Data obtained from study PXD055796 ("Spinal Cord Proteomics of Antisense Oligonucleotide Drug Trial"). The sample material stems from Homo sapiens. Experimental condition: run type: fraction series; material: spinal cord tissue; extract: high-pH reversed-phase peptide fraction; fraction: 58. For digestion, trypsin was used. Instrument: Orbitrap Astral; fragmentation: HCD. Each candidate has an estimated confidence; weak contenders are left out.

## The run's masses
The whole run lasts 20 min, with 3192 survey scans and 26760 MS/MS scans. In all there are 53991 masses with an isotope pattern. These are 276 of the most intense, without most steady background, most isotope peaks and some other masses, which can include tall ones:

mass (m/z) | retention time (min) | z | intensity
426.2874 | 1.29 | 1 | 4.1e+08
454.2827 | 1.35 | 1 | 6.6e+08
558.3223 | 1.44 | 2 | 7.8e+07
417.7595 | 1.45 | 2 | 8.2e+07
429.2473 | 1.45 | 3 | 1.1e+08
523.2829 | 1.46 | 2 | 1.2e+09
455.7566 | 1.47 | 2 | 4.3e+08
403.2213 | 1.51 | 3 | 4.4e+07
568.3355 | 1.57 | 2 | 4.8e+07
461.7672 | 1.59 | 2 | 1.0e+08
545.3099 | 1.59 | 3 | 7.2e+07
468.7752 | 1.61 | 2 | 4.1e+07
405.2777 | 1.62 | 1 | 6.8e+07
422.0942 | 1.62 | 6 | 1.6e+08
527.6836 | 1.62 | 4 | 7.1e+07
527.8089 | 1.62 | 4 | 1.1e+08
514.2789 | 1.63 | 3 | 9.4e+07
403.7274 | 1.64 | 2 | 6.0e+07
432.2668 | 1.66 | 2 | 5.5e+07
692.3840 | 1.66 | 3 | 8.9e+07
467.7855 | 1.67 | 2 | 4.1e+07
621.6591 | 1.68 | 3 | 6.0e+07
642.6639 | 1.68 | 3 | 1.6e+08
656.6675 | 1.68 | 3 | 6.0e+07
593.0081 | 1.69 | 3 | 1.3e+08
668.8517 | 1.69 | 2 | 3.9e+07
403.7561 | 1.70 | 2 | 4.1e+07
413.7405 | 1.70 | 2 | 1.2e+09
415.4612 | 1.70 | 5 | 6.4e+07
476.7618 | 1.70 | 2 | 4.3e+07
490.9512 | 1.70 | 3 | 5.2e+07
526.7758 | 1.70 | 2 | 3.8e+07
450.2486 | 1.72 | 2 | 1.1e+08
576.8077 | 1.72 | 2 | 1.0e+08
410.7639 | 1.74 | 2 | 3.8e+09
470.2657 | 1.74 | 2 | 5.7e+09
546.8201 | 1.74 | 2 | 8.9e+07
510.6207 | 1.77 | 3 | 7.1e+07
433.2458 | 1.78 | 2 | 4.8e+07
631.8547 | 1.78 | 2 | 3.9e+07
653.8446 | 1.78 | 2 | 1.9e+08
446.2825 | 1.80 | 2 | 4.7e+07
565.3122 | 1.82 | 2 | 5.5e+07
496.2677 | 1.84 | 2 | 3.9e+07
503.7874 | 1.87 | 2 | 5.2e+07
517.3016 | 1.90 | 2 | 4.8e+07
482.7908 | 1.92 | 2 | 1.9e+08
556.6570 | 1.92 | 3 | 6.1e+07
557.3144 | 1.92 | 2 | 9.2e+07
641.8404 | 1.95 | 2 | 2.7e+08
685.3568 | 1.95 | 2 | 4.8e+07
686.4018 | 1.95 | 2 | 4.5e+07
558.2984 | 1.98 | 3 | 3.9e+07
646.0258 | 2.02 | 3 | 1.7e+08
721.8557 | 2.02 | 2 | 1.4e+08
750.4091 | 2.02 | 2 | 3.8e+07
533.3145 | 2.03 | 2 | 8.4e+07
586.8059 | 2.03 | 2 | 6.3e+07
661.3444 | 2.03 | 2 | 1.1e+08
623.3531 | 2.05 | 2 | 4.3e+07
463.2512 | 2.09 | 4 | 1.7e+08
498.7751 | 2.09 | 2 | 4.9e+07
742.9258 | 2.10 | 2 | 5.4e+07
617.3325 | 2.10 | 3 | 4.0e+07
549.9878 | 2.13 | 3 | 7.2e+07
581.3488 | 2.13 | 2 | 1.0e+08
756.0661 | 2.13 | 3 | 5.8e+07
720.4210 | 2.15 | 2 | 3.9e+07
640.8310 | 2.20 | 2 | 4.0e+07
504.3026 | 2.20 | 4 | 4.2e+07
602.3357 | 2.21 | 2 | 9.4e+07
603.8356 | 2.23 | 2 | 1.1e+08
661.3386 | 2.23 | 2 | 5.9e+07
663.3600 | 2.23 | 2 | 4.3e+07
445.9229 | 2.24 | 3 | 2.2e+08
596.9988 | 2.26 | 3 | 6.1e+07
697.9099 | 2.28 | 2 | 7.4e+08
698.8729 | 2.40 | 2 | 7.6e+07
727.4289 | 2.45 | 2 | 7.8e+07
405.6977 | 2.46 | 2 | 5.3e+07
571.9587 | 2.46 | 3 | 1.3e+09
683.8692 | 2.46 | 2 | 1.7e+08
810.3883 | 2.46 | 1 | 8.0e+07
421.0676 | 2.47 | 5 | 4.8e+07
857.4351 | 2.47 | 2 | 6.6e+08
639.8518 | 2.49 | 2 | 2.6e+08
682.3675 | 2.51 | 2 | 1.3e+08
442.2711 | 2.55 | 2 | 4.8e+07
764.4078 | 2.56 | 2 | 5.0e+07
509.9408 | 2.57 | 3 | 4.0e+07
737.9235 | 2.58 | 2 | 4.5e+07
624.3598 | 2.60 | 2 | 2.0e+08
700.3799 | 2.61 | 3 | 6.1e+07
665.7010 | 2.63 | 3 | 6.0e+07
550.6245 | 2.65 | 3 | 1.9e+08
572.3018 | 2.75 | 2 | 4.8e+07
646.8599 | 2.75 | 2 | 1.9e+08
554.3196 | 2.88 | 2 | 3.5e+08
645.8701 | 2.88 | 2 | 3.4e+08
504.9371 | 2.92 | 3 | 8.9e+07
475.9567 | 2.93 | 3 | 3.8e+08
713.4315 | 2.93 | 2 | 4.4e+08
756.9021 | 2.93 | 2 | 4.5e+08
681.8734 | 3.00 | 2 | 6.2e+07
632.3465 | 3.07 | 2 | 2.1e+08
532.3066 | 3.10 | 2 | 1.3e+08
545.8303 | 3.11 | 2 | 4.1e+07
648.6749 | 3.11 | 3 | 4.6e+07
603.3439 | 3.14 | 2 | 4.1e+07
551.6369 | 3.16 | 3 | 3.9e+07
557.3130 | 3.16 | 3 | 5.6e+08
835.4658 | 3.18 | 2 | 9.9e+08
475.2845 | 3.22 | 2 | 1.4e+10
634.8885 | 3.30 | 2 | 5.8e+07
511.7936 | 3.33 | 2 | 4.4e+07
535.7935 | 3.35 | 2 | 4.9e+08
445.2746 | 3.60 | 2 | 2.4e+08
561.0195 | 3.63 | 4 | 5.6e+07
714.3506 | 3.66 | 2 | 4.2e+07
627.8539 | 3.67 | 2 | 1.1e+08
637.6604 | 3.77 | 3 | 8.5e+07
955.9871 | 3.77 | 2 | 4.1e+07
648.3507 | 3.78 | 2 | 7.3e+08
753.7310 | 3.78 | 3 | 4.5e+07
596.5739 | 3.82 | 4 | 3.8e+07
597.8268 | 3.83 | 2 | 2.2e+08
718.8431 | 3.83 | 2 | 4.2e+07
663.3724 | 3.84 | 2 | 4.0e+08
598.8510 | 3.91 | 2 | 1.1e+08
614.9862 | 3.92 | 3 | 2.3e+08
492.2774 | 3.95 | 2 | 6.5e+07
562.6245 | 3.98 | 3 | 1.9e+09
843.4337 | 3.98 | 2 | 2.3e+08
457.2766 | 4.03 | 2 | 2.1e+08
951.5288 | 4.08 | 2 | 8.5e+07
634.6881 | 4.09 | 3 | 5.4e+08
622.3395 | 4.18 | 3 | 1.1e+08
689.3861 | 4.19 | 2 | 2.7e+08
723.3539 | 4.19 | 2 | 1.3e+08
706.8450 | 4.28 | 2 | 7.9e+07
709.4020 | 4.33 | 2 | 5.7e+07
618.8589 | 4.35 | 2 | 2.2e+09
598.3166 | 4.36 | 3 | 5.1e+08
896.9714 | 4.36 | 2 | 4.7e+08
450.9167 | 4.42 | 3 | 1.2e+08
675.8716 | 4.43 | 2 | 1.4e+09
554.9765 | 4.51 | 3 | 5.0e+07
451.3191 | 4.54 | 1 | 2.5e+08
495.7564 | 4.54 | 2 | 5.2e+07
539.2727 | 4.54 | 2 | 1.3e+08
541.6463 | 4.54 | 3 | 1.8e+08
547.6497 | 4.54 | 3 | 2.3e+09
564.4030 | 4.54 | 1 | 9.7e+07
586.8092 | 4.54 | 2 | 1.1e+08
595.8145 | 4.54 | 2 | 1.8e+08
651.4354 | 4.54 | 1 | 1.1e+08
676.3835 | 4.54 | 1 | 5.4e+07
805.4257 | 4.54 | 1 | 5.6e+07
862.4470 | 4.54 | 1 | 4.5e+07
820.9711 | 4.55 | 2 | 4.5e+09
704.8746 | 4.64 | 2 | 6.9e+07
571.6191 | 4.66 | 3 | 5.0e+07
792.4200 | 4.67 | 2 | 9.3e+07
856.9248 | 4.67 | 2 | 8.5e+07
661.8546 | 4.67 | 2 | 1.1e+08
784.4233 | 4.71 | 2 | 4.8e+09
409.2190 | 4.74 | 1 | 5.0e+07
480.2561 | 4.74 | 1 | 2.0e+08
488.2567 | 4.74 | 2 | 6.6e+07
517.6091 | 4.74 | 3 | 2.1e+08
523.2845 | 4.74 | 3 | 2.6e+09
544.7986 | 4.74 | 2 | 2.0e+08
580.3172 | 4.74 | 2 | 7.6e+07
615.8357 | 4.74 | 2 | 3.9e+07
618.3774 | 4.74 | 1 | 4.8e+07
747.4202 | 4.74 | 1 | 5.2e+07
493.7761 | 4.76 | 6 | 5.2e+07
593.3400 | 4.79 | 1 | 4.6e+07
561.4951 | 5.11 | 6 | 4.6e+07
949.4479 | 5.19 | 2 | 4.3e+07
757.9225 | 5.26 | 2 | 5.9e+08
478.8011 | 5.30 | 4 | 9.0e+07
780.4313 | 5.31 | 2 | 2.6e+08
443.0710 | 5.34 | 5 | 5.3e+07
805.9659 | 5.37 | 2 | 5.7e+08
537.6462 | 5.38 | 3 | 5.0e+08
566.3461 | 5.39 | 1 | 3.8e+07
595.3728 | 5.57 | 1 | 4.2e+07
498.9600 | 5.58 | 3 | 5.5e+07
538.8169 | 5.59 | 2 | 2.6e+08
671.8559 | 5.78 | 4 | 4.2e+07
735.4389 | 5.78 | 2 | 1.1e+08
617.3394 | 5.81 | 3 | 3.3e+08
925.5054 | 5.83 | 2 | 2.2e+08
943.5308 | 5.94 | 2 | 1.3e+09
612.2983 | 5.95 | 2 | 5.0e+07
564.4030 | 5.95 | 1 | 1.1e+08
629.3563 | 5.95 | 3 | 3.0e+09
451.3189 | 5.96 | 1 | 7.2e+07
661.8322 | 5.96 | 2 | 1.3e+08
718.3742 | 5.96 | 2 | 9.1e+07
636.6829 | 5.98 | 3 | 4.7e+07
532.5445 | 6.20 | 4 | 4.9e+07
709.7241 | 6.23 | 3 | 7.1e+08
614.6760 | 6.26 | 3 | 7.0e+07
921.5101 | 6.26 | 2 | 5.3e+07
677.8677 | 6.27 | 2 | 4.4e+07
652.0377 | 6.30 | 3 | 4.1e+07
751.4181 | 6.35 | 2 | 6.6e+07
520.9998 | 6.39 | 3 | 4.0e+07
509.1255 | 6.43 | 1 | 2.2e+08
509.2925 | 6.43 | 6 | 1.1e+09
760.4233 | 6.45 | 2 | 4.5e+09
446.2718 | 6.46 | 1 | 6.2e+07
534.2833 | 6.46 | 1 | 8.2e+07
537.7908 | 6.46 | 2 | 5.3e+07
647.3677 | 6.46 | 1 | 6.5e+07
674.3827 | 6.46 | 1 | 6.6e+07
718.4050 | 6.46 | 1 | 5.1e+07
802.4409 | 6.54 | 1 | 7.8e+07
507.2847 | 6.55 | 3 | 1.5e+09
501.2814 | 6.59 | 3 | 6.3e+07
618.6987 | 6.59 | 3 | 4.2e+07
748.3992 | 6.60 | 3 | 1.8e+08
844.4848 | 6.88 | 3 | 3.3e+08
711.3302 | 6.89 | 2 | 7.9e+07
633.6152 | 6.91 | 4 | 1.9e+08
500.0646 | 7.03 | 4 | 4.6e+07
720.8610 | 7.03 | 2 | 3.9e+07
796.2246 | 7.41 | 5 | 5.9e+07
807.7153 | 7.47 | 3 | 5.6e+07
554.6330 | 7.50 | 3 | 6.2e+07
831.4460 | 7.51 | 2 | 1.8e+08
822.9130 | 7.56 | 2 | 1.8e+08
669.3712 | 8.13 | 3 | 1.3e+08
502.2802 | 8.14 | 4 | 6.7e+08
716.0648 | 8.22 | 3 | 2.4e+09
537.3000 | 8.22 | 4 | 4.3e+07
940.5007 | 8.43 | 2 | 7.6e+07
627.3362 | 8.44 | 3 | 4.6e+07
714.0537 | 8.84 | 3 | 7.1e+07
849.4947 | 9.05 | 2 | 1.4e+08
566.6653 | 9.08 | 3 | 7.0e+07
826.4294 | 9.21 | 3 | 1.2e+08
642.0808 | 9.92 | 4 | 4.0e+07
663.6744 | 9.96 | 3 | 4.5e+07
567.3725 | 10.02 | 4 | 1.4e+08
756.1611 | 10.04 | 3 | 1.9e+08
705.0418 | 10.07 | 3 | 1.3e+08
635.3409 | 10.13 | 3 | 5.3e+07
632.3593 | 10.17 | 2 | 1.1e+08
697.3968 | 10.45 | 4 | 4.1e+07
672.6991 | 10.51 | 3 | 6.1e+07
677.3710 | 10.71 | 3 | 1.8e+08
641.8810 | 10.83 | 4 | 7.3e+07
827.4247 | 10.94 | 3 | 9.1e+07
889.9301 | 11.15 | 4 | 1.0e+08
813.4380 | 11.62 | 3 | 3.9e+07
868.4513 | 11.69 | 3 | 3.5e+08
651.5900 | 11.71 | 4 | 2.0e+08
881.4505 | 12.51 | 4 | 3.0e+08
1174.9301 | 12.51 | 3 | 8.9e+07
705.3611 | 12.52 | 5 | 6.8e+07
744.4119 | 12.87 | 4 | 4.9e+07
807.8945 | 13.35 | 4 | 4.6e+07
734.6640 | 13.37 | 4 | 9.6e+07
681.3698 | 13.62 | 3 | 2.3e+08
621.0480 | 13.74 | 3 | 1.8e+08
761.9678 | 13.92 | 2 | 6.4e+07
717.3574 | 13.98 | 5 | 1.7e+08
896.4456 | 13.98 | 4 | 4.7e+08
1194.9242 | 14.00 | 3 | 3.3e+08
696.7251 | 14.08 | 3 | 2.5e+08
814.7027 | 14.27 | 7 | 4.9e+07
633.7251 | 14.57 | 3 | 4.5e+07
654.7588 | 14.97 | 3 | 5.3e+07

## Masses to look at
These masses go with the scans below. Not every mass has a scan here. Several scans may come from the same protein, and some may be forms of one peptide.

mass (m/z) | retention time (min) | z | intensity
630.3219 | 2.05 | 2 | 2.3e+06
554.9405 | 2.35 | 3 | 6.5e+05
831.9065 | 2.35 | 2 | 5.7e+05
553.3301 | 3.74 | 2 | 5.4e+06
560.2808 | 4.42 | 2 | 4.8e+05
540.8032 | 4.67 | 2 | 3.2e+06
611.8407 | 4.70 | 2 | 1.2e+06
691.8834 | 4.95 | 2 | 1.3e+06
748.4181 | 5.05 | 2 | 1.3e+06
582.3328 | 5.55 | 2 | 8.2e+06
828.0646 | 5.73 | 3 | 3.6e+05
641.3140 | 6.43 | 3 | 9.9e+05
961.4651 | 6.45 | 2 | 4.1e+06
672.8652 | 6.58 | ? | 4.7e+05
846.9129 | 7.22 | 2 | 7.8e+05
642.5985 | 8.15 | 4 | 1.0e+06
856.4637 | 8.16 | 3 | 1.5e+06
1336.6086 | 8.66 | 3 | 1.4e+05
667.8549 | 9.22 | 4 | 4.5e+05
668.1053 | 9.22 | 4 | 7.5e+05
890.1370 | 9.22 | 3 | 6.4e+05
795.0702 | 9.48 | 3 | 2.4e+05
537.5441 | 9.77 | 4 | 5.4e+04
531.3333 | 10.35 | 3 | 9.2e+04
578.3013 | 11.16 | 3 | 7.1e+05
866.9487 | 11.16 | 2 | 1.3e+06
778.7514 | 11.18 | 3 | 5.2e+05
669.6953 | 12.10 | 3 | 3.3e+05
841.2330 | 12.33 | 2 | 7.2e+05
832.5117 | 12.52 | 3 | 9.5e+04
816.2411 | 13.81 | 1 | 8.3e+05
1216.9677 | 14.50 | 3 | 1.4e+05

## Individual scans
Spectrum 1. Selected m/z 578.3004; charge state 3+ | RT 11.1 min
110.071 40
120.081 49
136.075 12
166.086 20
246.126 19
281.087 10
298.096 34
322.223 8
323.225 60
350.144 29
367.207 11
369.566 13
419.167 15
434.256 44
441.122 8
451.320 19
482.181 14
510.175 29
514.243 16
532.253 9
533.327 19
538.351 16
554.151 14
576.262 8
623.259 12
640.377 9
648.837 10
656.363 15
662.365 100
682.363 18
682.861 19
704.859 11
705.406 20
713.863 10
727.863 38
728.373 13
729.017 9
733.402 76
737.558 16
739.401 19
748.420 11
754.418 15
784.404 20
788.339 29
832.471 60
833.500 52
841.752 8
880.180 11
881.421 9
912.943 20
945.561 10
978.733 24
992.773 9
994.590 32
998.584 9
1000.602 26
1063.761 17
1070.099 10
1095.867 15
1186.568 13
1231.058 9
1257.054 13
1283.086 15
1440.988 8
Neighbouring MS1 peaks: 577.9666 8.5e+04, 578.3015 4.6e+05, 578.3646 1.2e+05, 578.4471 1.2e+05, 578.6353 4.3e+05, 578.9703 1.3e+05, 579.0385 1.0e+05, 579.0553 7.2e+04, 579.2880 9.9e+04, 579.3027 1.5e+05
Ion assignments: y1 +F = 166.086, y4 +HC(+57.02)I = 576.262, y6 +PD = 788.339, b1 +(+304.21)-E = 434.256, b2 +V = 533.327, b3 +E = 662.365, b4 +A = 733.402, b5 +V = 832.471, b6 +I = 945.561, b10^2 = 727.863, b11^2 +I = 784.404, a4 = 705.406, internal PDH = 350.144, internal PDHC(+57.02) = 510.175, internal PDHC(+57.02)I = 623.259, immonium H = 110.071, immonium F = 120.081
Interpretation: (+304.21)-EVEAVIPDHC(+57.02)IF (99%)
From: Trifunctional enzyme subunit alpha, mitochondrial (HADHA, P40939)

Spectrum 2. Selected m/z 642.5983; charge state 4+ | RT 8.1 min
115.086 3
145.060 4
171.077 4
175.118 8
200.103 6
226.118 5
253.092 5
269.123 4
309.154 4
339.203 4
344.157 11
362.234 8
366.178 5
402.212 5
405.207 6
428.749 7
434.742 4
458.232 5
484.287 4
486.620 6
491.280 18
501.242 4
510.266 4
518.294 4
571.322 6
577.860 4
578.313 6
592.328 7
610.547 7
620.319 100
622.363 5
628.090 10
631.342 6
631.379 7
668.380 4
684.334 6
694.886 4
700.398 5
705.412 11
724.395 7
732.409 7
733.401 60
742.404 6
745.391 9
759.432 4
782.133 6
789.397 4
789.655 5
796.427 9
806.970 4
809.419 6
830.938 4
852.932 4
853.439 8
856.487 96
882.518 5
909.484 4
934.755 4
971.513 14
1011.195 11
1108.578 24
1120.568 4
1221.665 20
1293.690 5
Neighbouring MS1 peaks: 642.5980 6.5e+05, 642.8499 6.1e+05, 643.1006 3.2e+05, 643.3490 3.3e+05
Ion assignments: y1 +R = 175.118, y3 +TE = 405.207, y4 +L = 518.294, y5 +L = 631.379, y6 +Q = 759.432, y7 +P = 856.487, y7^2 = 428.749, y8 +D = 971.513, y9 +H = 1108.578, y10 +I = 1221.665, b1 +(+304.21)-G = 362.234, b2 +E = 491.280, b3 +E = 620.319, b4 +I = 733.401, y6-NH3 = 742.404, y12-NH3^2 = 745.391, y14-NH3^2 = 809.419, y15-NH3^2 = 852.932, y16-NH3^2 = 909.484, a3 = 592.328, a4 = 705.412, internal SG = 145.060, internal PQ = 226.118, internal HD = 253.092, internal PQL = 339.203, internal IHD = 366.178, y15-NH3^2 iso1 = 853.439
Interpretation: (+304.21)-GEEILSGAQ(+0.98)RIHDPQLLTER (85%)
From: Aspartate--tRNA ligase, cytoplasmic (DARS1, P14868)

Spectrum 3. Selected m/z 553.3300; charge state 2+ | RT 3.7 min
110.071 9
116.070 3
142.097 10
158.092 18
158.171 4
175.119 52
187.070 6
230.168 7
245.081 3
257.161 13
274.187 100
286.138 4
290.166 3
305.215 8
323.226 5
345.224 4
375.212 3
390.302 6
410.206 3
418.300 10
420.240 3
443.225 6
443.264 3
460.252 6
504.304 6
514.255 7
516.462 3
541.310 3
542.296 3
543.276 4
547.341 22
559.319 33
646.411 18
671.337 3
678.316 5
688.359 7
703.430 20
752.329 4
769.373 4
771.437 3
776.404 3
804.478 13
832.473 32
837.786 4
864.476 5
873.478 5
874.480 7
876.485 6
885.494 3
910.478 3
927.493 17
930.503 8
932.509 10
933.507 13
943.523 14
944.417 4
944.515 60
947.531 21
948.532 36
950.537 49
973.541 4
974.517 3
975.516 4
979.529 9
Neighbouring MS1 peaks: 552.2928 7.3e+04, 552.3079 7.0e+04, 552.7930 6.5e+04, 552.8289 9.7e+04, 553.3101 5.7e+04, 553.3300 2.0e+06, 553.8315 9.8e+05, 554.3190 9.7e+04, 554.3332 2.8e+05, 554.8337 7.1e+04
Ion assignments: y1 +R = 175.119, y2 +V = 274.187, y4 +GE = 460.252, y5 +V = 559.319, y6 +E = 688.359, b1 +(+304.21)-L = 418.300, b2 +E = 547.341, b3 +V = 646.411, b4 +G = 703.430, b5 +E = 832.473, y1-NH3 = 158.092, y2-NH3 = 257.161, y4-NH3 = 443.225, y5-H2O = 541.310, y5-NH3 = 542.296, y6-NH3 = 671.337, a1 = 390.302, a5 = 804.478, internal GE = 187.070, internal EVG = 286.138, intact tag = 305.215
Interpretation: (+304.21)-LEVGEVR (99%)
From: GTPase-activating protein and VPS9 domain-containing protein 1 (GAPVD1, Q14C86)

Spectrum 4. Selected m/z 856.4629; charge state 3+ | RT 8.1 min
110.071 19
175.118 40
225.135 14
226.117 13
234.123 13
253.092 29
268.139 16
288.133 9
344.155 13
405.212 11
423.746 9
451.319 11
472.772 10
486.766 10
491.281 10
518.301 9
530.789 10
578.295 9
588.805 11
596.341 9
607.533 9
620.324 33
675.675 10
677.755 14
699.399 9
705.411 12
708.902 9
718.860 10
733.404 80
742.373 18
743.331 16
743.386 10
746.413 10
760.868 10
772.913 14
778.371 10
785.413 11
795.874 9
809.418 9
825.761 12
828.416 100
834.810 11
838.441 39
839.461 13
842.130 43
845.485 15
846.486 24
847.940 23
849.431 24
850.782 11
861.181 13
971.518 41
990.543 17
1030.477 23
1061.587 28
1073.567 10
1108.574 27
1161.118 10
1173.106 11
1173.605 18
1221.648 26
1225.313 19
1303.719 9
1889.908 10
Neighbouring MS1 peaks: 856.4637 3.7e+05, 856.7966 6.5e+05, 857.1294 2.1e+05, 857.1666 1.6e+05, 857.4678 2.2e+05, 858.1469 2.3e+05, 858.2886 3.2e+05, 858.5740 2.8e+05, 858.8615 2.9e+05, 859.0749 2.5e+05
The same neutral mass as scan 2, at another charge and at about the same time. Shared peaks include scan 2's b3, b4, y1, y3, y4, y8, y9 and y10.
Ion assignments: y1 +R = 175.118, y3 +TE = 405.212, y4 +L = 518.301, y8 = 971.518, y9 +H = 1108.574, y10 +I = 1221.648, b2 +(+304.21)-GE = 491.281, b3 +E = 620.324, b4 +I = 733.404, b5 +L = 846.486, b7 +SG = 990.543, b8 +A = 1061.587, y7-NH3 = 839.461, y14-NH3^2 = 809.418, b9-NH3 = 1173.605, b13-NH3^2 = 847.940, b17-NH3^2 = 1073.567, a4 = 705.411, prec-NH3^3 = 850.782, immonium H = 110.071
Interpretation: (+304.21)-GEEILSGAQ(+0.98)RIHDPQLLTER (85%)
From: Aspartate--tRNA ligase, cytoplasmic (DARS1, P14868)

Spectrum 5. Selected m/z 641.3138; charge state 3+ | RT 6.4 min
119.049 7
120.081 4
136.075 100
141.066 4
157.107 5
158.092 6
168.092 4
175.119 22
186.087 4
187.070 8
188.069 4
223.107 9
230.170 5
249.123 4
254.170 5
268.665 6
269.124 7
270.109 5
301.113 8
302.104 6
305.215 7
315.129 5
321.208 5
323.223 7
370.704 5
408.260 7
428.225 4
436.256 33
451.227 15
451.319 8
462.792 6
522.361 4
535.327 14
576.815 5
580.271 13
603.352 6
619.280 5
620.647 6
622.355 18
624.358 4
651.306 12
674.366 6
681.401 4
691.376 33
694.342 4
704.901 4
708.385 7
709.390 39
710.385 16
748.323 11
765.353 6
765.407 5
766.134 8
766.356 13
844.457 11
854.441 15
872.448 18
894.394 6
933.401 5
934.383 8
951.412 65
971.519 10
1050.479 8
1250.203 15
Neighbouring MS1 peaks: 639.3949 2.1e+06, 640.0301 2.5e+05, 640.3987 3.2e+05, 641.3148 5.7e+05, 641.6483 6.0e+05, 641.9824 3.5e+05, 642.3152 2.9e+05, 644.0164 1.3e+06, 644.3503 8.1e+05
Ion assignments: y1 +R = 175.119, y3 +FE = 451.227, y4 +E = 580.271, y5 +A = 651.306, y6 +N = 765.353, y7 +E = 894.394, y8 +G = 951.412, y9 +V = 1050.479, b1 +(+304.21)-M = 436.256, b2 +V = 535.327, b3 +S = 622.355, b4 +S = 709.390, b5 +Y = 872.448, b6 +V = 971.519, y1-H2O = 157.107, y1-NH3 = 158.092, y6-NH3 = 748.323, y8-H2O = 933.401, y8-NH3 = 934.383, b4-H2O = 691.376, b5-H2O = 854.441, a1 = 408.260, a5 = 844.457, internal NA = 186.087, internal GE = 187.070, internal GEN = 301.113, internal ENA = 315.129, immonium F = 120.081, immonium Y = 136.075, intact tag = 305.215
Interpretation: (+304.21)-MVSSYVGENAEFER (99%)
From: Succinyl-CoA:3-ketoacid coenzyme A transferase 1, mitochondrial (OXCT1, P55809)

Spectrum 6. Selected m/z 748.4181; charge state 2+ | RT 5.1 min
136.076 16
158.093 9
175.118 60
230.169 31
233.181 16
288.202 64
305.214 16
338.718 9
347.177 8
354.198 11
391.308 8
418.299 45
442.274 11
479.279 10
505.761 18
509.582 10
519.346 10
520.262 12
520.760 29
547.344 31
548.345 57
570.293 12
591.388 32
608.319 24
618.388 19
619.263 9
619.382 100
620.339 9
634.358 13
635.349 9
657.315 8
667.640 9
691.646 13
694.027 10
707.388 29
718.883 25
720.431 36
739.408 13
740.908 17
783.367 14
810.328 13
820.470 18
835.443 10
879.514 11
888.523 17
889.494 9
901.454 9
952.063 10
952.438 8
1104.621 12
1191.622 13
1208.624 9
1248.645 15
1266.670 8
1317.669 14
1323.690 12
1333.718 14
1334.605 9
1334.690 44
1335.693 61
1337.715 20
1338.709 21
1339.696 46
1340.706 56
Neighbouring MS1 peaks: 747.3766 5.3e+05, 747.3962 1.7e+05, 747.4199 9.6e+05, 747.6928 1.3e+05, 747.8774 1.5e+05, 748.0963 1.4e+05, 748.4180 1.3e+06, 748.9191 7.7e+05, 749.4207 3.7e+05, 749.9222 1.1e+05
Ion assignments: y1 +R = 175.118, y2 +L = 288.202, y8 = 888.523, b2 +(+304.21)-SS = 479.279, b3 +E = 608.319, b4 +V = 707.388, b5 +L = 820.470, b9 = 1208.624, y1-NH3 = 158.093, b6-H2O = 889.494, prec-H2O^2 = 739.408, intact tag = 305.214
Interpretation: (+304.21)-SSEVLSATELR (99%)
From: Kazrin (KAZN, Q674X7)

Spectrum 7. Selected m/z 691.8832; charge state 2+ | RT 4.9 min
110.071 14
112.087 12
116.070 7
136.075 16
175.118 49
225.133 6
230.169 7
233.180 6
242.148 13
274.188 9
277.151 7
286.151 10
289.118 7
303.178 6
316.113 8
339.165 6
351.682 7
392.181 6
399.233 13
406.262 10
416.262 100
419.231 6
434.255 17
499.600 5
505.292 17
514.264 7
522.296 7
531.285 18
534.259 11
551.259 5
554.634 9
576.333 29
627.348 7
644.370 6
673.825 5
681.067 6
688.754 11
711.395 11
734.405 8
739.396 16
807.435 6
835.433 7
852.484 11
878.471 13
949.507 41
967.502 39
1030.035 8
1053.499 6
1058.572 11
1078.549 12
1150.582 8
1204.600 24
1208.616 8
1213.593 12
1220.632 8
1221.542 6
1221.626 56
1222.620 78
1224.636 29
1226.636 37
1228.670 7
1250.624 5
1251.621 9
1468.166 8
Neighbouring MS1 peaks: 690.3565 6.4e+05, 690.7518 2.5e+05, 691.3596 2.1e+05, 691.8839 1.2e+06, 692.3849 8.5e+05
Ion assignments: no assignments
Interpretation: not identified

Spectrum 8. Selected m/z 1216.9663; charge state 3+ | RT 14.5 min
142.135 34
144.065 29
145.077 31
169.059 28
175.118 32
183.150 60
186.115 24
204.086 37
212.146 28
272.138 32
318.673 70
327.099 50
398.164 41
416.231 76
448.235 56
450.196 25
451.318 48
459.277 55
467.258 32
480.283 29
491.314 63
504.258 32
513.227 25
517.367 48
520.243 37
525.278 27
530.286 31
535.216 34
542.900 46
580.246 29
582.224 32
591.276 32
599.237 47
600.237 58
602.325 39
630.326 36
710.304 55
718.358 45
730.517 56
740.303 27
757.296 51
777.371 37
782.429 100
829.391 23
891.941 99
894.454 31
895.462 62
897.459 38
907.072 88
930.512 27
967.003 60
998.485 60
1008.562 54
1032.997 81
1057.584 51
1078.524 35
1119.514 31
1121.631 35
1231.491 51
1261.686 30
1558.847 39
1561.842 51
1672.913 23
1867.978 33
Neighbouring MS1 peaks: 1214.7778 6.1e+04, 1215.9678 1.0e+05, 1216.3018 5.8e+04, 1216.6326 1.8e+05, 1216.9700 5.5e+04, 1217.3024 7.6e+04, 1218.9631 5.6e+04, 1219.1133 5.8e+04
Ion assignments: y1 +R = 175.118, y5 = 602.325, y13 = 1558.847, b6 = 895.462, b7 +L = 1008.562, b8 +L = 1121.631, y9-NH3 = 1119.514, y17-NH3^2 = 998.485, b10-H2O = 1261.686
Interpretation: (+304.21)-SSSSELLLTGPGAEEDPLPLIVQDQYVQEAR selected as M+3 (60%)
From: Rho guanine nucleotide exchange factor 17 (ARHGEF17, Q96PE2), if the peptide is right

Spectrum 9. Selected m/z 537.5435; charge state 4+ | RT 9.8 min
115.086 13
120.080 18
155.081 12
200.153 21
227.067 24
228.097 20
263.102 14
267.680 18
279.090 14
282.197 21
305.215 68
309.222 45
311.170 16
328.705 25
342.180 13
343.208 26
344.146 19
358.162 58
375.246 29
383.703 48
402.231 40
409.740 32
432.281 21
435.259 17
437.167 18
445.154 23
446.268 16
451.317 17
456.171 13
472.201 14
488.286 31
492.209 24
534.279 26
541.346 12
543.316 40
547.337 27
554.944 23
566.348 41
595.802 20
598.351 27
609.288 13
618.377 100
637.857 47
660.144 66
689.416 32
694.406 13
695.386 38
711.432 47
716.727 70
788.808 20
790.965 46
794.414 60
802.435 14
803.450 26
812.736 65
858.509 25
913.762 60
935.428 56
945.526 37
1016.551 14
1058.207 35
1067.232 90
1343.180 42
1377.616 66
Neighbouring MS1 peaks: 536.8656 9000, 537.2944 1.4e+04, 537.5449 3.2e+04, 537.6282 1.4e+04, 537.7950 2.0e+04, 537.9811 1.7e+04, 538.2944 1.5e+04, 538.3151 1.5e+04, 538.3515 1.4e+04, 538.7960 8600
Ion assignments: y1 +K(+304.21) = 451.317, y2 +M(+15.99) = 598.351, y3 +L = 711.432, y4 +F = 858.509, y6^2 +QV = 543.316, b2 +(+304.21)-EL = 547.337, b3 +A = 618.377, b4 +A = 689.416, y3-NH3 = 694.406, immonium F = 120.080, intact tag = 305.215
Interpretation: (+304.21)-ELAAEDEQVFLM(+15.99)K(+304.21) (99%)
From: Cytoplasmic dynein 1 light intermediate chain 2 (DYNC1LI2, O43237)

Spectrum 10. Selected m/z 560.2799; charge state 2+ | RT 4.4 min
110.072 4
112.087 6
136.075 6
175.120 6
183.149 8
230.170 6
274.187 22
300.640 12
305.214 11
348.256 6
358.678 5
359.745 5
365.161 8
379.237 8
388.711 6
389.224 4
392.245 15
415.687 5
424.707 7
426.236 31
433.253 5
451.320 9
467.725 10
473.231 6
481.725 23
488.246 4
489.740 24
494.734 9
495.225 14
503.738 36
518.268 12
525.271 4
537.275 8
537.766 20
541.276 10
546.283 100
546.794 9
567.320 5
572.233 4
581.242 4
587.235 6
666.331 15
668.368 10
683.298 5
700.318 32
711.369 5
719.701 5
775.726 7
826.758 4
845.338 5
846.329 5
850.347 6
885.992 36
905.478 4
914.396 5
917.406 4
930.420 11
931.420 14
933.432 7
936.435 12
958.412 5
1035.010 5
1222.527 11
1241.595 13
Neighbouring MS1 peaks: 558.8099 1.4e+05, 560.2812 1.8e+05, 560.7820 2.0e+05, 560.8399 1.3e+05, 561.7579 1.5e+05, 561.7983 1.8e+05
Ion assignments: no assignments
Interpretation: none found

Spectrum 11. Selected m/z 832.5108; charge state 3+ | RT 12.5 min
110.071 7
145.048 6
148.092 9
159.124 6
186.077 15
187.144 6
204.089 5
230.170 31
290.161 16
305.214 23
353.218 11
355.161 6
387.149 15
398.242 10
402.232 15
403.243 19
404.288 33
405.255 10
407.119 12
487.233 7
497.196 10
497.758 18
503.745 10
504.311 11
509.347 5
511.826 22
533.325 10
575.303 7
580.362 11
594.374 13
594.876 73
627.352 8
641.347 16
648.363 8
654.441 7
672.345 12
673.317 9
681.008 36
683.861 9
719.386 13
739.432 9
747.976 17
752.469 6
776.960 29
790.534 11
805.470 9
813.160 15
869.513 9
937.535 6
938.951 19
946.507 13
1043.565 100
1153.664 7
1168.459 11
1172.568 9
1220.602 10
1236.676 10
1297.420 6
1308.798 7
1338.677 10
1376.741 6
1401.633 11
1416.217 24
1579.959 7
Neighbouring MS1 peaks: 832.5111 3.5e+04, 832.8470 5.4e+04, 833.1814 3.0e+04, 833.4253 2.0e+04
Ion assignments: y4 = 805.470, y4^2 = 403.243, y9 = 1308.798, b1 +(+304.21)-V = 404.288, b5^2 = 594.374, b8^2 +PPI = 747.976, intact tag = 305.214
Interpretation: (+304.21)-VFGFK(+304.21)PPIPVPEQK(+304.21) (90%)
From: Glucose 1,6-bisphosphate synthase (PGM2L1, Q6PCE3)

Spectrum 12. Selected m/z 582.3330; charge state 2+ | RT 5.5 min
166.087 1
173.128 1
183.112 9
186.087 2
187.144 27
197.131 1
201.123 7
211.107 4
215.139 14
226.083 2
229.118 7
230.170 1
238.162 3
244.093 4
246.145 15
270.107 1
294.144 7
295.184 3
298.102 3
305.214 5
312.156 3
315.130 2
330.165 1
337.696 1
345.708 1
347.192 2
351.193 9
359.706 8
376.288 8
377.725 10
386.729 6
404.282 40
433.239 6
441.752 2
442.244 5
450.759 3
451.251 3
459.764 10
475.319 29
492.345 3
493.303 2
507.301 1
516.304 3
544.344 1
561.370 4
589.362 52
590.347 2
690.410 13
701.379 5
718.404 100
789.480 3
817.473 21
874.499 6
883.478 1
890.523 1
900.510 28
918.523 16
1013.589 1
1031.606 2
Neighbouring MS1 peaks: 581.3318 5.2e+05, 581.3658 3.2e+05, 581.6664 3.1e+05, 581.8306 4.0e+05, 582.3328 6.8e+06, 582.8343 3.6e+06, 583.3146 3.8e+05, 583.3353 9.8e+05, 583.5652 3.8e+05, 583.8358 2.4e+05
Ion assignments: y2 +LN = 246.145, y3 +T = 347.192, b1 +(+304.21)-V = 404.282, b2 +A = 475.319, b3 +N = 589.362, b4 +E = 718.404, b5 +V = 817.473, b6 +T = 918.523, b7 +L = 1031.606, y2-NH3 = 229.118, y3-NH3 = 330.165, b4-NH3 = 701.379, b6-H2O = 900.510, b7-H2O = 1013.589, a1 = 376.288, a3 = 561.370, a4 = 690.410, a5 = 789.480, a6 = 890.523, internal VT-CO = 173.128, internal VT-H2O = 183.112, internal AN = 186.087, internal TL-CO = 187.144, internal VT = 201.123, internal TL = 215.139, internal NE-H2O = 226.083, internal NE = 244.093, internal ANE = 315.130, intact tag = 305.214
Interpretation: (+304.21)-VANEVTLN (99%)
From: Lumican (LUM, P51884)

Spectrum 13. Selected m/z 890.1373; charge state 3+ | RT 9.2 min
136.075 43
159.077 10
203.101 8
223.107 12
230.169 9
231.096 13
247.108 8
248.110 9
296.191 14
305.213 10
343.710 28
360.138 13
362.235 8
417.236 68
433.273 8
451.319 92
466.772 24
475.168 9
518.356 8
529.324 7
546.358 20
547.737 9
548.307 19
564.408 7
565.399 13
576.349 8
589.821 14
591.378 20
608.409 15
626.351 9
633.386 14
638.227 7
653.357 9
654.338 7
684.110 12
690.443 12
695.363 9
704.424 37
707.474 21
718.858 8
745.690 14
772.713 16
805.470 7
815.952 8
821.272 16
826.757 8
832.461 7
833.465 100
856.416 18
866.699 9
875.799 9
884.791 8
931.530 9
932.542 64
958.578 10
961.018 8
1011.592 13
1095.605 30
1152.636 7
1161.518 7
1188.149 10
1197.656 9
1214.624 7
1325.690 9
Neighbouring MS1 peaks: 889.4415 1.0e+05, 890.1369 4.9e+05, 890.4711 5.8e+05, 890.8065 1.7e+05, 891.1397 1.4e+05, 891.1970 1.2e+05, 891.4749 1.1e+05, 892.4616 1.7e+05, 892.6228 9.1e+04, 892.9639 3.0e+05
Ion assignments: y1 +K(+304.21) = 451.319, y2 +R(+0.98) = 608.409, y3 +V = 707.474, b1 +(+304.21)-G = 362.235, b2 +A = 433.273, b3 +I = 546.358, b4 +S = 633.386, b5 +A = 704.424, b6 +E = 833.465, b7 +V = 932.542, b8 +Y = 1095.605, b10 +TE = 1325.690, y2-NH3 = 591.378, y2-NH3^2 = 296.191, y3-NH3 = 690.443, y6-NH3 = 1011.592, y8-NH3 = 1197.656, a3 = 518.356, a6 = 805.470, internal SA = 159.077, internal TE-CO = 203.101, internal TE = 231.096, internal TEE = 360.138, internal TEED = 475.168, immonium Y = 136.075, intact tag = 305.213
Interpretation: (+304.21)-GAISAEVYTEEDAASYVR(+0.98)K(+304.21) (90%)
From: cAMP-dependent protein kinase type I-alpha regulatory subunit (PRKAR1A, P10644)

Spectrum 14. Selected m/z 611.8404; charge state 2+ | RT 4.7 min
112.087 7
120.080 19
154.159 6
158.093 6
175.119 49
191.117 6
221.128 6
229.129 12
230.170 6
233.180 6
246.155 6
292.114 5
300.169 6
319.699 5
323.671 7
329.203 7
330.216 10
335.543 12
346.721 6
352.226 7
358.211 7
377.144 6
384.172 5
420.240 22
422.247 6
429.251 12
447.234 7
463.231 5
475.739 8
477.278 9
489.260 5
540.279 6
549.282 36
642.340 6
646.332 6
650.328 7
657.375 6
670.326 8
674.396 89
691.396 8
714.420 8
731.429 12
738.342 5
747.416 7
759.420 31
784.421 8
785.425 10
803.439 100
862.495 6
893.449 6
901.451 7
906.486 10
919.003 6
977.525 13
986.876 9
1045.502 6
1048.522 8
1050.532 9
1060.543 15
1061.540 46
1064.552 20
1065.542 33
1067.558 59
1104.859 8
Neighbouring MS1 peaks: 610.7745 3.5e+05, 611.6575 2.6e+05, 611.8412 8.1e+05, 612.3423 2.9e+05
Ion assignments: y1 +R = 175.119, y2 +A = 246.155, y6 = 674.396, y7 +E = 803.439, b1 +(+304.21)-D = 420.240, b2 +E = 549.282, b3 +P = 646.332, b4 +L = 759.420, b5 +F = 906.486, b6 +A = 977.525, y1-NH3 = 158.093, y2-NH3 = 229.129, y3-NH3 = 300.169, y4-NH3 = 447.234, y6-NH3 = 657.375, y7-H2O = 785.425, internal PLF = 358.211, internal PLFA = 429.251, immonium R-NH3 = 112.087, immonium F = 120.080
Interpretation: (+304.21)-DEPLFAAR (99%)
From: Inositol 1,4,5-trisphosphate-gated calcium channel ITPR2 (ITPR2, Q14571)

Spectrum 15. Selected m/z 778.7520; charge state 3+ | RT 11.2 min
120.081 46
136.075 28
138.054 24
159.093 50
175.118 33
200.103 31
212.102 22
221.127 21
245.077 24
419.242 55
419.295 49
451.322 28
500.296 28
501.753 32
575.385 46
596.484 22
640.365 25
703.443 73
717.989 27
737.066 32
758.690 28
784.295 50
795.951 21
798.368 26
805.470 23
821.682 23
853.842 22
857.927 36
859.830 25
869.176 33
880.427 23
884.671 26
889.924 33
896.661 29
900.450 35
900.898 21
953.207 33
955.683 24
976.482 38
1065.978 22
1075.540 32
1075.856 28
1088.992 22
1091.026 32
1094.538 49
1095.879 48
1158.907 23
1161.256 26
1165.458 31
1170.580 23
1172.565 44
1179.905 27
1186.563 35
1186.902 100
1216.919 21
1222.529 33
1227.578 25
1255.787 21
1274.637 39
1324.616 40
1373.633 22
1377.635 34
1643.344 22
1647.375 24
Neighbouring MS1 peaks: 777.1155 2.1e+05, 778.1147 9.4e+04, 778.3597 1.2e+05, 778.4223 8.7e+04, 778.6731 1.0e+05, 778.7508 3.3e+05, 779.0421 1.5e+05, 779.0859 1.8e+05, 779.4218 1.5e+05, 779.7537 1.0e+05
Ion assignments: y1 +R = 175.118, y3 +IM = 419.242, y8 = 976.482, y9 +V = 1075.540, y11 +AQ = 1274.637, y15^2 = 880.427, b2 +(+304.21)-R(+0.98)L = 575.385, b3 +Q = 703.443, y10-NH3 = 1186.563
Interpretation: (+304.21)-R(+0.98)LQQTQAQVDEVVDIMR (40%)
From: Vesicle-associated membrane protein 2 (VAMP2, P63027), if the peptide is right

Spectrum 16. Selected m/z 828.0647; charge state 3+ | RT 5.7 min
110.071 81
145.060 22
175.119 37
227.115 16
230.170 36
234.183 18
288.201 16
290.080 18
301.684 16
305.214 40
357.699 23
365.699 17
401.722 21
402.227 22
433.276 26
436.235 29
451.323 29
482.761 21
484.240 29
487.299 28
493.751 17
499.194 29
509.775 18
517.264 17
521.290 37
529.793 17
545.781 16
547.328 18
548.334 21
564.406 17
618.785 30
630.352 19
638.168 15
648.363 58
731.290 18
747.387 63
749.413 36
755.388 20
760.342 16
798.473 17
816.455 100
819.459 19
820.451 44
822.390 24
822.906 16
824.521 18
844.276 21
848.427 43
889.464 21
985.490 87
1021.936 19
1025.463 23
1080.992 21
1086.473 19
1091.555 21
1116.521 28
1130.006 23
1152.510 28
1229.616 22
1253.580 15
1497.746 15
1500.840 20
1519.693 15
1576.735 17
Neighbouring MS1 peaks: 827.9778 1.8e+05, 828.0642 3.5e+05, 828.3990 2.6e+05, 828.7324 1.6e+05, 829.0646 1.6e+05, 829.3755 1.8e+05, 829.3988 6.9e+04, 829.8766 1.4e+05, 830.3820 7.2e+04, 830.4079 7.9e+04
Ion assignments: y1 +R = 175.119, y2 +L = 288.201, y4 +QA = 487.299, y6 +EM = 747.387, y7 +T = 848.427, y8 +H = 985.490, y9 +M = 1116.521, y10 +L = 1229.616, y18^2 = 1025.463, b1 +(+304.21)-Q = 433.276, b3 +NT = 648.363, b4 +T = 749.413, b5 +A = 820.451, b9 = 1253.580, y8-H2O^2 = 484.240, b3-H2O = 630.352, b6-H2O = 889.464, prec-NH3^3 = 822.390, internal SG = 145.060, internal C(+57.02)E = 290.080, internal MHTE = 499.194, immonium H = 110.071, intact tag = 305.214
Interpretation: (+304.21)-QNTTASGC(+57.02)ELMHTEMQALR (99%)
From: Nesprin-1 (SYNE1, Q8NF91)

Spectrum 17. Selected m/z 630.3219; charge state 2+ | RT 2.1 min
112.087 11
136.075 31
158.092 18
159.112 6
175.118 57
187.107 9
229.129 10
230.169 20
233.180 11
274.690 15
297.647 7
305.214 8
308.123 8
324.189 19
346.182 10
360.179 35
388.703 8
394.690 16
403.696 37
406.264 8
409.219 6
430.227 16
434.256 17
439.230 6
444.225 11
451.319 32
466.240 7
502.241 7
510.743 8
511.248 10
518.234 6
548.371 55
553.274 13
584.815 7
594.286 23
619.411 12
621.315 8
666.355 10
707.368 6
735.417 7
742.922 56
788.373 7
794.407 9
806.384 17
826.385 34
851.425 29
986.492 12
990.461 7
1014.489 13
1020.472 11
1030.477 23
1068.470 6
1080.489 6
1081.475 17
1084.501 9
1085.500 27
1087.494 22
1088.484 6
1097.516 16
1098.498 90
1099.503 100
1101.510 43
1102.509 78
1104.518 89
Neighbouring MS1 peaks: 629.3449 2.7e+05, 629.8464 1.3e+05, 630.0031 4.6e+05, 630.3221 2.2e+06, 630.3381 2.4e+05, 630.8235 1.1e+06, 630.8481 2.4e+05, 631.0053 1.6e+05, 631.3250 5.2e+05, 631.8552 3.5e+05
Ion assignments: y1 +R = 175.118, y3 +YA = 409.219, y4 +G = 466.240, y5 +S = 553.274, y6 +I = 666.355, y7 +C(+57.02) = 826.385, b1 +(+304.21)-E = 434.256, b2 +C(+57.02) = 594.286, b3 +I = 707.368, b4 +S = 794.407, b5 +G = 851.425, b6 +Y = 1014.489, y1-NH3 = 158.092, y2-NH3 = 229.129, a1 = 406.264, a6 = 986.492, prec-H2O^2 = 621.315, internal SGY = 308.123, immonium R-NH3 = 112.087, immonium Y = 136.075, intact tag = 305.214
Interpretation: (+304.21)-EC(+57.02)ISGYAR (99%)
From: Protein disulfide isomerase CRELD2 (CRELD2, Q6UXH1)

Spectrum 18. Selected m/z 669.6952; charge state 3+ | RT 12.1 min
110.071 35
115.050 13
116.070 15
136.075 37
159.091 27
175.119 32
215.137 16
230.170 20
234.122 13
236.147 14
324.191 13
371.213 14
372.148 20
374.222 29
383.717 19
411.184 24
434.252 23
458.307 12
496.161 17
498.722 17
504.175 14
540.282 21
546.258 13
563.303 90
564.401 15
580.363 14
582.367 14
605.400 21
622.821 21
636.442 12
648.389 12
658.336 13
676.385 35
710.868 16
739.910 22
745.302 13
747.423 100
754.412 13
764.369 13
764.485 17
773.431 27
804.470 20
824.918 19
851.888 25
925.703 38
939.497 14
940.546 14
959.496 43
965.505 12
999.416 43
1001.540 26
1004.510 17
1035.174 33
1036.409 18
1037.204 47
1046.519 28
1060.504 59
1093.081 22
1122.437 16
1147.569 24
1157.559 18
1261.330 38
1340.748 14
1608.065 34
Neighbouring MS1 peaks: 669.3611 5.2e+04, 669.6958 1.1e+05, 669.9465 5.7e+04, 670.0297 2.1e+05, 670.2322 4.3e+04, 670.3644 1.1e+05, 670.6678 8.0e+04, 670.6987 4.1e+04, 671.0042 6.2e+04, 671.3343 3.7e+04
Ion assignments: y1 +R = 175.119, y4 +VLA = 458.307, y6 +WE = 773.431, y8 +GE = 959.496, y9 +S = 1046.519, y10 +T = 1147.569, b1 +(+304.21)-E = 434.252, b2 +E = 563.303, b3 +I = 676.385, b4 +A = 747.423, a3 = 648.389, immonium W = 159.091
Interpretation: (+304.21)-EEIALTSGEWEVLAR (99%)
From: Dipeptidyl peptidase 9 (DPP9, Q86TI2)

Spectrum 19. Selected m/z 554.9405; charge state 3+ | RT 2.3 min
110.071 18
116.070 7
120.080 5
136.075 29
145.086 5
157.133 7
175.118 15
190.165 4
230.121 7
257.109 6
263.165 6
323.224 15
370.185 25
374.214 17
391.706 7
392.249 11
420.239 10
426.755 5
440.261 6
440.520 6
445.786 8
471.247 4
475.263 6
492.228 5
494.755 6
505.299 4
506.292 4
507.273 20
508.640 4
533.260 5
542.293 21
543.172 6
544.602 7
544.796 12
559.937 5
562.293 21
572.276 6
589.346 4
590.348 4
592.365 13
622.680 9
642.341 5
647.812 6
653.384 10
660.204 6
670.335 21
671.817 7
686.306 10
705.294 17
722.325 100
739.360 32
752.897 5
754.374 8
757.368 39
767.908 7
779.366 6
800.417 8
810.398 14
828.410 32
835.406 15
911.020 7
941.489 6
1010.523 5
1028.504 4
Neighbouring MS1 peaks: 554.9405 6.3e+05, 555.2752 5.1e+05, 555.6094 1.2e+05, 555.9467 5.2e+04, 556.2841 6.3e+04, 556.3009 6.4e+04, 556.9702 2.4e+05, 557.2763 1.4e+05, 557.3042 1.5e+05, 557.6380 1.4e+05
Ion assignments: y1 +R = 175.118, y3 +AQ = 374.214, y4 +T = 475.263, y5 +S = 562.293, y6 +C(+57.02) = 722.325, y7 +I = 835.406, b1 +(+304.21)-D = 420.239, b2 +S = 507.273, b3 +Y = 670.335, b4 +S = 757.368, b5 +A = 828.410, b6 +I = 941.489, y6-NH3 = 705.294, b4-H2O = 739.360, b5-H2O = 810.398, a1 = 392.249, a3 = 642.341, immonium Y = 136.075
Interpretation: (+304.21)-DSYSAIC(+57.02)STAQR (99%)
From: Nesprin-1 (SYNE1, Q8NF91)

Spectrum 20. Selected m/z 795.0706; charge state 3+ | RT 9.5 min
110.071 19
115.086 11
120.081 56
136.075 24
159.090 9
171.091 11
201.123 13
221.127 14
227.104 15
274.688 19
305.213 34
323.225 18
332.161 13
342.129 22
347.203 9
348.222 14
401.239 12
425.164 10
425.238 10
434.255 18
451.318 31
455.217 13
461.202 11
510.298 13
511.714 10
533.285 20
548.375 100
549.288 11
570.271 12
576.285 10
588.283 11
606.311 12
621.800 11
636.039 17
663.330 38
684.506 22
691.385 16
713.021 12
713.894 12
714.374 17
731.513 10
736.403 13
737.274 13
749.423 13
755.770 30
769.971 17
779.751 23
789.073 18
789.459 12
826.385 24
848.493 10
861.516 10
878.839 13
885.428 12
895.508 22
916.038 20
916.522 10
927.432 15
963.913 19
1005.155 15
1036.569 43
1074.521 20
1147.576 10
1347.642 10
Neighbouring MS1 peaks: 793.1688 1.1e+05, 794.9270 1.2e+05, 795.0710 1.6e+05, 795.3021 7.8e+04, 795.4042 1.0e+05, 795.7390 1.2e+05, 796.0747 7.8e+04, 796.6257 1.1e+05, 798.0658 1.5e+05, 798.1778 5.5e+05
Ion assignments: y1 +K(+304.21) = 451.318, y2 +P = 548.375, y2^2 = 274.688, y3^2 +F = 348.222, y6 +PED = 1036.569, b1 +(+304.21)-E = 434.255, b2 +D = 549.288, b3 +G = 606.311, b4 +G = 663.330, b5 +Y = 826.385, b6 +T = 927.432, b7 +F = 1074.521, b10 +TAT = 1347.642, b3-H2O = 588.283, prec-H2O^3 = 789.073, internal PE = 227.104, internal PED = 342.129, immonium F = 120.081, immonium Y = 136.075, intact tag = 305.213
Interpretation: (+304.21)-EDGGYTFTATPEDFPK(+304.21) (99%)
From: Transducin beta-like protein 2 (TBL2, Q9Y4P3)

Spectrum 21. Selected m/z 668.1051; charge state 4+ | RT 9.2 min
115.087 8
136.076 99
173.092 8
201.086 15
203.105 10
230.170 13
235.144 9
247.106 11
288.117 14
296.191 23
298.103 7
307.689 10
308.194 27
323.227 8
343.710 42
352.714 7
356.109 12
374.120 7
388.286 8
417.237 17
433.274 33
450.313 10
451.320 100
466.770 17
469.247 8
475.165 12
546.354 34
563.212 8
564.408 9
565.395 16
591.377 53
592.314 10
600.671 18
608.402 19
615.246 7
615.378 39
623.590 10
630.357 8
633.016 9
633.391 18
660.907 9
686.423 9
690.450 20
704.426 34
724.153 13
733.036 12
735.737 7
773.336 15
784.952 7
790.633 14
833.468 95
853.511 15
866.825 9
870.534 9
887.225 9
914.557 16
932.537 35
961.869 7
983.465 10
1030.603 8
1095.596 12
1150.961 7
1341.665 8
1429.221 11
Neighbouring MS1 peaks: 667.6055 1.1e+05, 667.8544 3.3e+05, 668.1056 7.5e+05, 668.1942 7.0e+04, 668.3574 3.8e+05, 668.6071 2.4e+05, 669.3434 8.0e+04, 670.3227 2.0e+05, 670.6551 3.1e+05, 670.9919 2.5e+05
Ion assignments: y1 +K(+304.21) = 451.320, b2 +(+304.21)-GA = 433.274, b3 +I = 546.354, b4 +S = 633.391, b5 +A = 704.426, b6 +E = 833.468, b7 +V = 932.537, b8 +Y = 1095.596, b4-H2O = 615.378, internal AE-CO = 173.092, internal AE = 201.086, internal SAE = 288.117, internal EED-H2O = 356.109, internal EED = 374.120, internal TEED = 475.165, immonium Y = 136.076
Interpretation: (+304.21)-GAISAEVYTEEDAASYVRK(+304.21) selected as M+2 (90%)
From: cAMP-dependent protein kinase type I-alpha regulatory subunit (PRKAR1A, P10644)

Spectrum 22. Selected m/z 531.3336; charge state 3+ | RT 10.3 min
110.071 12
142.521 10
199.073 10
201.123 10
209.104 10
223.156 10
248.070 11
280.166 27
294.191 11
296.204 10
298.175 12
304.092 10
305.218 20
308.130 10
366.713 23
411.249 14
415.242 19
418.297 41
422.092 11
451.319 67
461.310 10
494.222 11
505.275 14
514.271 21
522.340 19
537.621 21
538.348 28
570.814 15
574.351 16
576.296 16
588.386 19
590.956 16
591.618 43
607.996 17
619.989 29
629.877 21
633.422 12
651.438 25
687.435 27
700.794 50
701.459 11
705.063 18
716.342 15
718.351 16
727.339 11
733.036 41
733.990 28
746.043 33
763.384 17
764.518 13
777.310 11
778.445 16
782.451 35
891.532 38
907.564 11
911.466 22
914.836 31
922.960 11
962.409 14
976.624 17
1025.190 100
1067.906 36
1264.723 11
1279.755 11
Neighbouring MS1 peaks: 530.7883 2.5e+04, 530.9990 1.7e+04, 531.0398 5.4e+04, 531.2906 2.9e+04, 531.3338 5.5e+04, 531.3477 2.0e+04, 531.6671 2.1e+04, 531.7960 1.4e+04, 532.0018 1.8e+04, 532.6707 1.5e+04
Ion assignments: y1 +K(+304.21) = 451.319, y2 +H = 588.386, y3 +L = 701.459, b1 +(+304.21)-L = 418.297, b4 +LSC(+57.02) = 778.445, b5 +L = 891.532, immonium H = 110.071
Interpretation: (+304.21)-LLSC(+57.02)LLHK(+304.21) (98%)
From: Zinc finger FYVE domain-containing protein 26 (ZFYVE26, Q68DK2)

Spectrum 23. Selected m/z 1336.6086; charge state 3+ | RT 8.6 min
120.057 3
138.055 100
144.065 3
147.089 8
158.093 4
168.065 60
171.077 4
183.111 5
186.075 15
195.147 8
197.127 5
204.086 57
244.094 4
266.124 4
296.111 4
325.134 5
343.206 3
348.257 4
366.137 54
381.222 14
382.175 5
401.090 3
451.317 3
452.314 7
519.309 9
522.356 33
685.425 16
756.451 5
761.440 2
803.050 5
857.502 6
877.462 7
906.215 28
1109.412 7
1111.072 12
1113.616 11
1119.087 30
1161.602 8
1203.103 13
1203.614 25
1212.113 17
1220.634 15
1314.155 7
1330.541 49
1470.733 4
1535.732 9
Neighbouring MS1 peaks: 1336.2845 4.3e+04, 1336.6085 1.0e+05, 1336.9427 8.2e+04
Ion assignments: y1 +K(+304.21) = 451.317, y2 +A = 522.356, y3 +Y = 685.425, y4 +A = 756.451, y5 +T = 857.502, b2 +(+304.21)-VD = 519.309, b4 +LE = 761.440, b11-NH3 = 1535.732, ox HexNAc fragment = 138.055, ox HexNAc fragment = 144.065, ox HexNAc-2H2O = 168.065, ox HexNAc-H2O = 186.075, ox HexNAc = 204.086, ox HexHexNAc = 366.137, Y0^2 = 1119.087, Y1^2 = 1220.634, internal EN = 244.094
Interpretation: (+304.21)-VDLEDFENNTAYAK(+304.21) with an N-glycan of about 1769 Da, composition not settled, taking the precursor as the M+2 isotope peak (90%)
From: Microfibril-associated glycoprotein 4 (MFAP4, P55083)

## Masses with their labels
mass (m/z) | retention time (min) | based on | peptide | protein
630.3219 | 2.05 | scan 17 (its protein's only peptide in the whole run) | (+304.21)-EC(+57.02)ISGYAR | CRELD2 (rests on one peptide)
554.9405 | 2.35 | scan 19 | (+304.21)-DSYSAIC(+57.02)STAQR | SYNE1
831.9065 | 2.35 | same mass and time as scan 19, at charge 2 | (+304.21)-DSYSAIC(+57.02)STAQR | SYNE1
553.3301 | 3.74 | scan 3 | (+304.21)-LEVGEVR | GAPVD1
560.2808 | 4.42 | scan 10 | not assigned | -
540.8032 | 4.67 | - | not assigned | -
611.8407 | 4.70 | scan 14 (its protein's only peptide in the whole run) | (+304.21)-DEPLFAAR | ITPR2 (rests on one peptide)
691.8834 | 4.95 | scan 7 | not assigned | -
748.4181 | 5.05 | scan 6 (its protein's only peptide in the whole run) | (+304.21)-SSEVLSATELR | KAZN (rests on one peptide)
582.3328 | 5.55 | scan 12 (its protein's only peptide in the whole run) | (+304.21)-VANEVTLN | LUM (rests on one peptide)
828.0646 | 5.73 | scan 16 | (+304.21)-QNTTASGC(+57.02)ELMHTEMQALR | SYNE1
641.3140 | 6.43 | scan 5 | (+304.21)-MVSSYVGENAEFER | OXCT1
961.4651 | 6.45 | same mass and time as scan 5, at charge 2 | (+304.21)-MVSSYVGENAEFER | OXCT1
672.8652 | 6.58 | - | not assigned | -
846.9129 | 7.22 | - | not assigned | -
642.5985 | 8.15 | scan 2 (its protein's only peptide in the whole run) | (+304.21)-GEEILSGAQ(+0.98)RIHDPQLLTER | DARS1 (rests on one peptide)
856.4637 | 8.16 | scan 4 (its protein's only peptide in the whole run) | (+304.21)-GEEILSGAQ(+0.98)RIHDPQLLTER | DARS1 (rests on one peptide)
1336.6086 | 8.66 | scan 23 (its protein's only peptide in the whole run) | (+304.21)-VDLEDFENNTAYAK(+304.21), glycosylated (about 1769 Da of glycan, composition uncertain), taking the precursor as the M+2 isotope peak | MFAP4 (rests on one peptide)
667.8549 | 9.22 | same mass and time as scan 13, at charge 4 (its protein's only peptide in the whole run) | (+304.21)-GAISAEVYTEEDAASYVR(+0.98)K(+304.21) | PRKAR1A (rests on one peptide)
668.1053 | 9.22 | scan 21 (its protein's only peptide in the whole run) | (+304.21)-GAISAEVYTEEDAASYVRK(+304.21) selected as M+2 | PRKAR1A (rests on one peptide)
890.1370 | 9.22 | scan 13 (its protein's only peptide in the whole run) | (+304.21)-GAISAEVYTEEDAASYVR(+0.98)K(+304.21) | PRKAR1A (rests on one peptide)
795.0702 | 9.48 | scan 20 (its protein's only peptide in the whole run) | (+304.21)-EDGGYTFTATPEDFPK(+304.21) | TBL2 (rests on one peptide)
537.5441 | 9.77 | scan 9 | (+304.21)-ELAAEDEQVFLM(+15.99)K(+304.21) | DYNC1LI2
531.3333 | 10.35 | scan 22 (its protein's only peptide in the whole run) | (+304.21)-LLSC(+57.02)LLHK(+304.21) | ZFYVE26 (rests on one peptide)
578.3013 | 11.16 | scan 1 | (+304.21)-EVEAVIPDHC(+57.02)IF | HADHA
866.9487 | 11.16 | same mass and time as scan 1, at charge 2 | (+304.21)-EVEAVIPDHC(+57.02)IF | HADHA
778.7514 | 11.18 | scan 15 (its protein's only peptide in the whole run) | (+304.21)-R(+0.98)LQQTQAQVDEVVDIMR (only a guess) | VAMP2, if the peptide is right (rests on one peptide)
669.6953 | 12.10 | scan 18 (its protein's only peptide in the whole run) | (+304.21)-EEIALTSGEWEVLAR | DPP9 (rests on one peptide)
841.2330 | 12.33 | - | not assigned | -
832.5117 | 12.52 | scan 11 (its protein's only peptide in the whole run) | (+304.21)-VFGFK(+304.21)PPIPVPEQK(+304.21) | PGM2L1 (rests on one peptide)
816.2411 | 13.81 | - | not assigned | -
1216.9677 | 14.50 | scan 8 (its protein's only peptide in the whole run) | (+304.21)-SSSSELLLTGPGAEEDPLPLIVQDQYVQEAR selected as M+3 (uncertain) | ARHGEF17, if the peptide is right (rests on one peptide)

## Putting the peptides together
- Scans 16 and 19: 2 peptides of Nesprin-1 (SYNE1, Q8NF91). These scans cover residues 2909-2927 and 4015-4026 of its 8797 residues.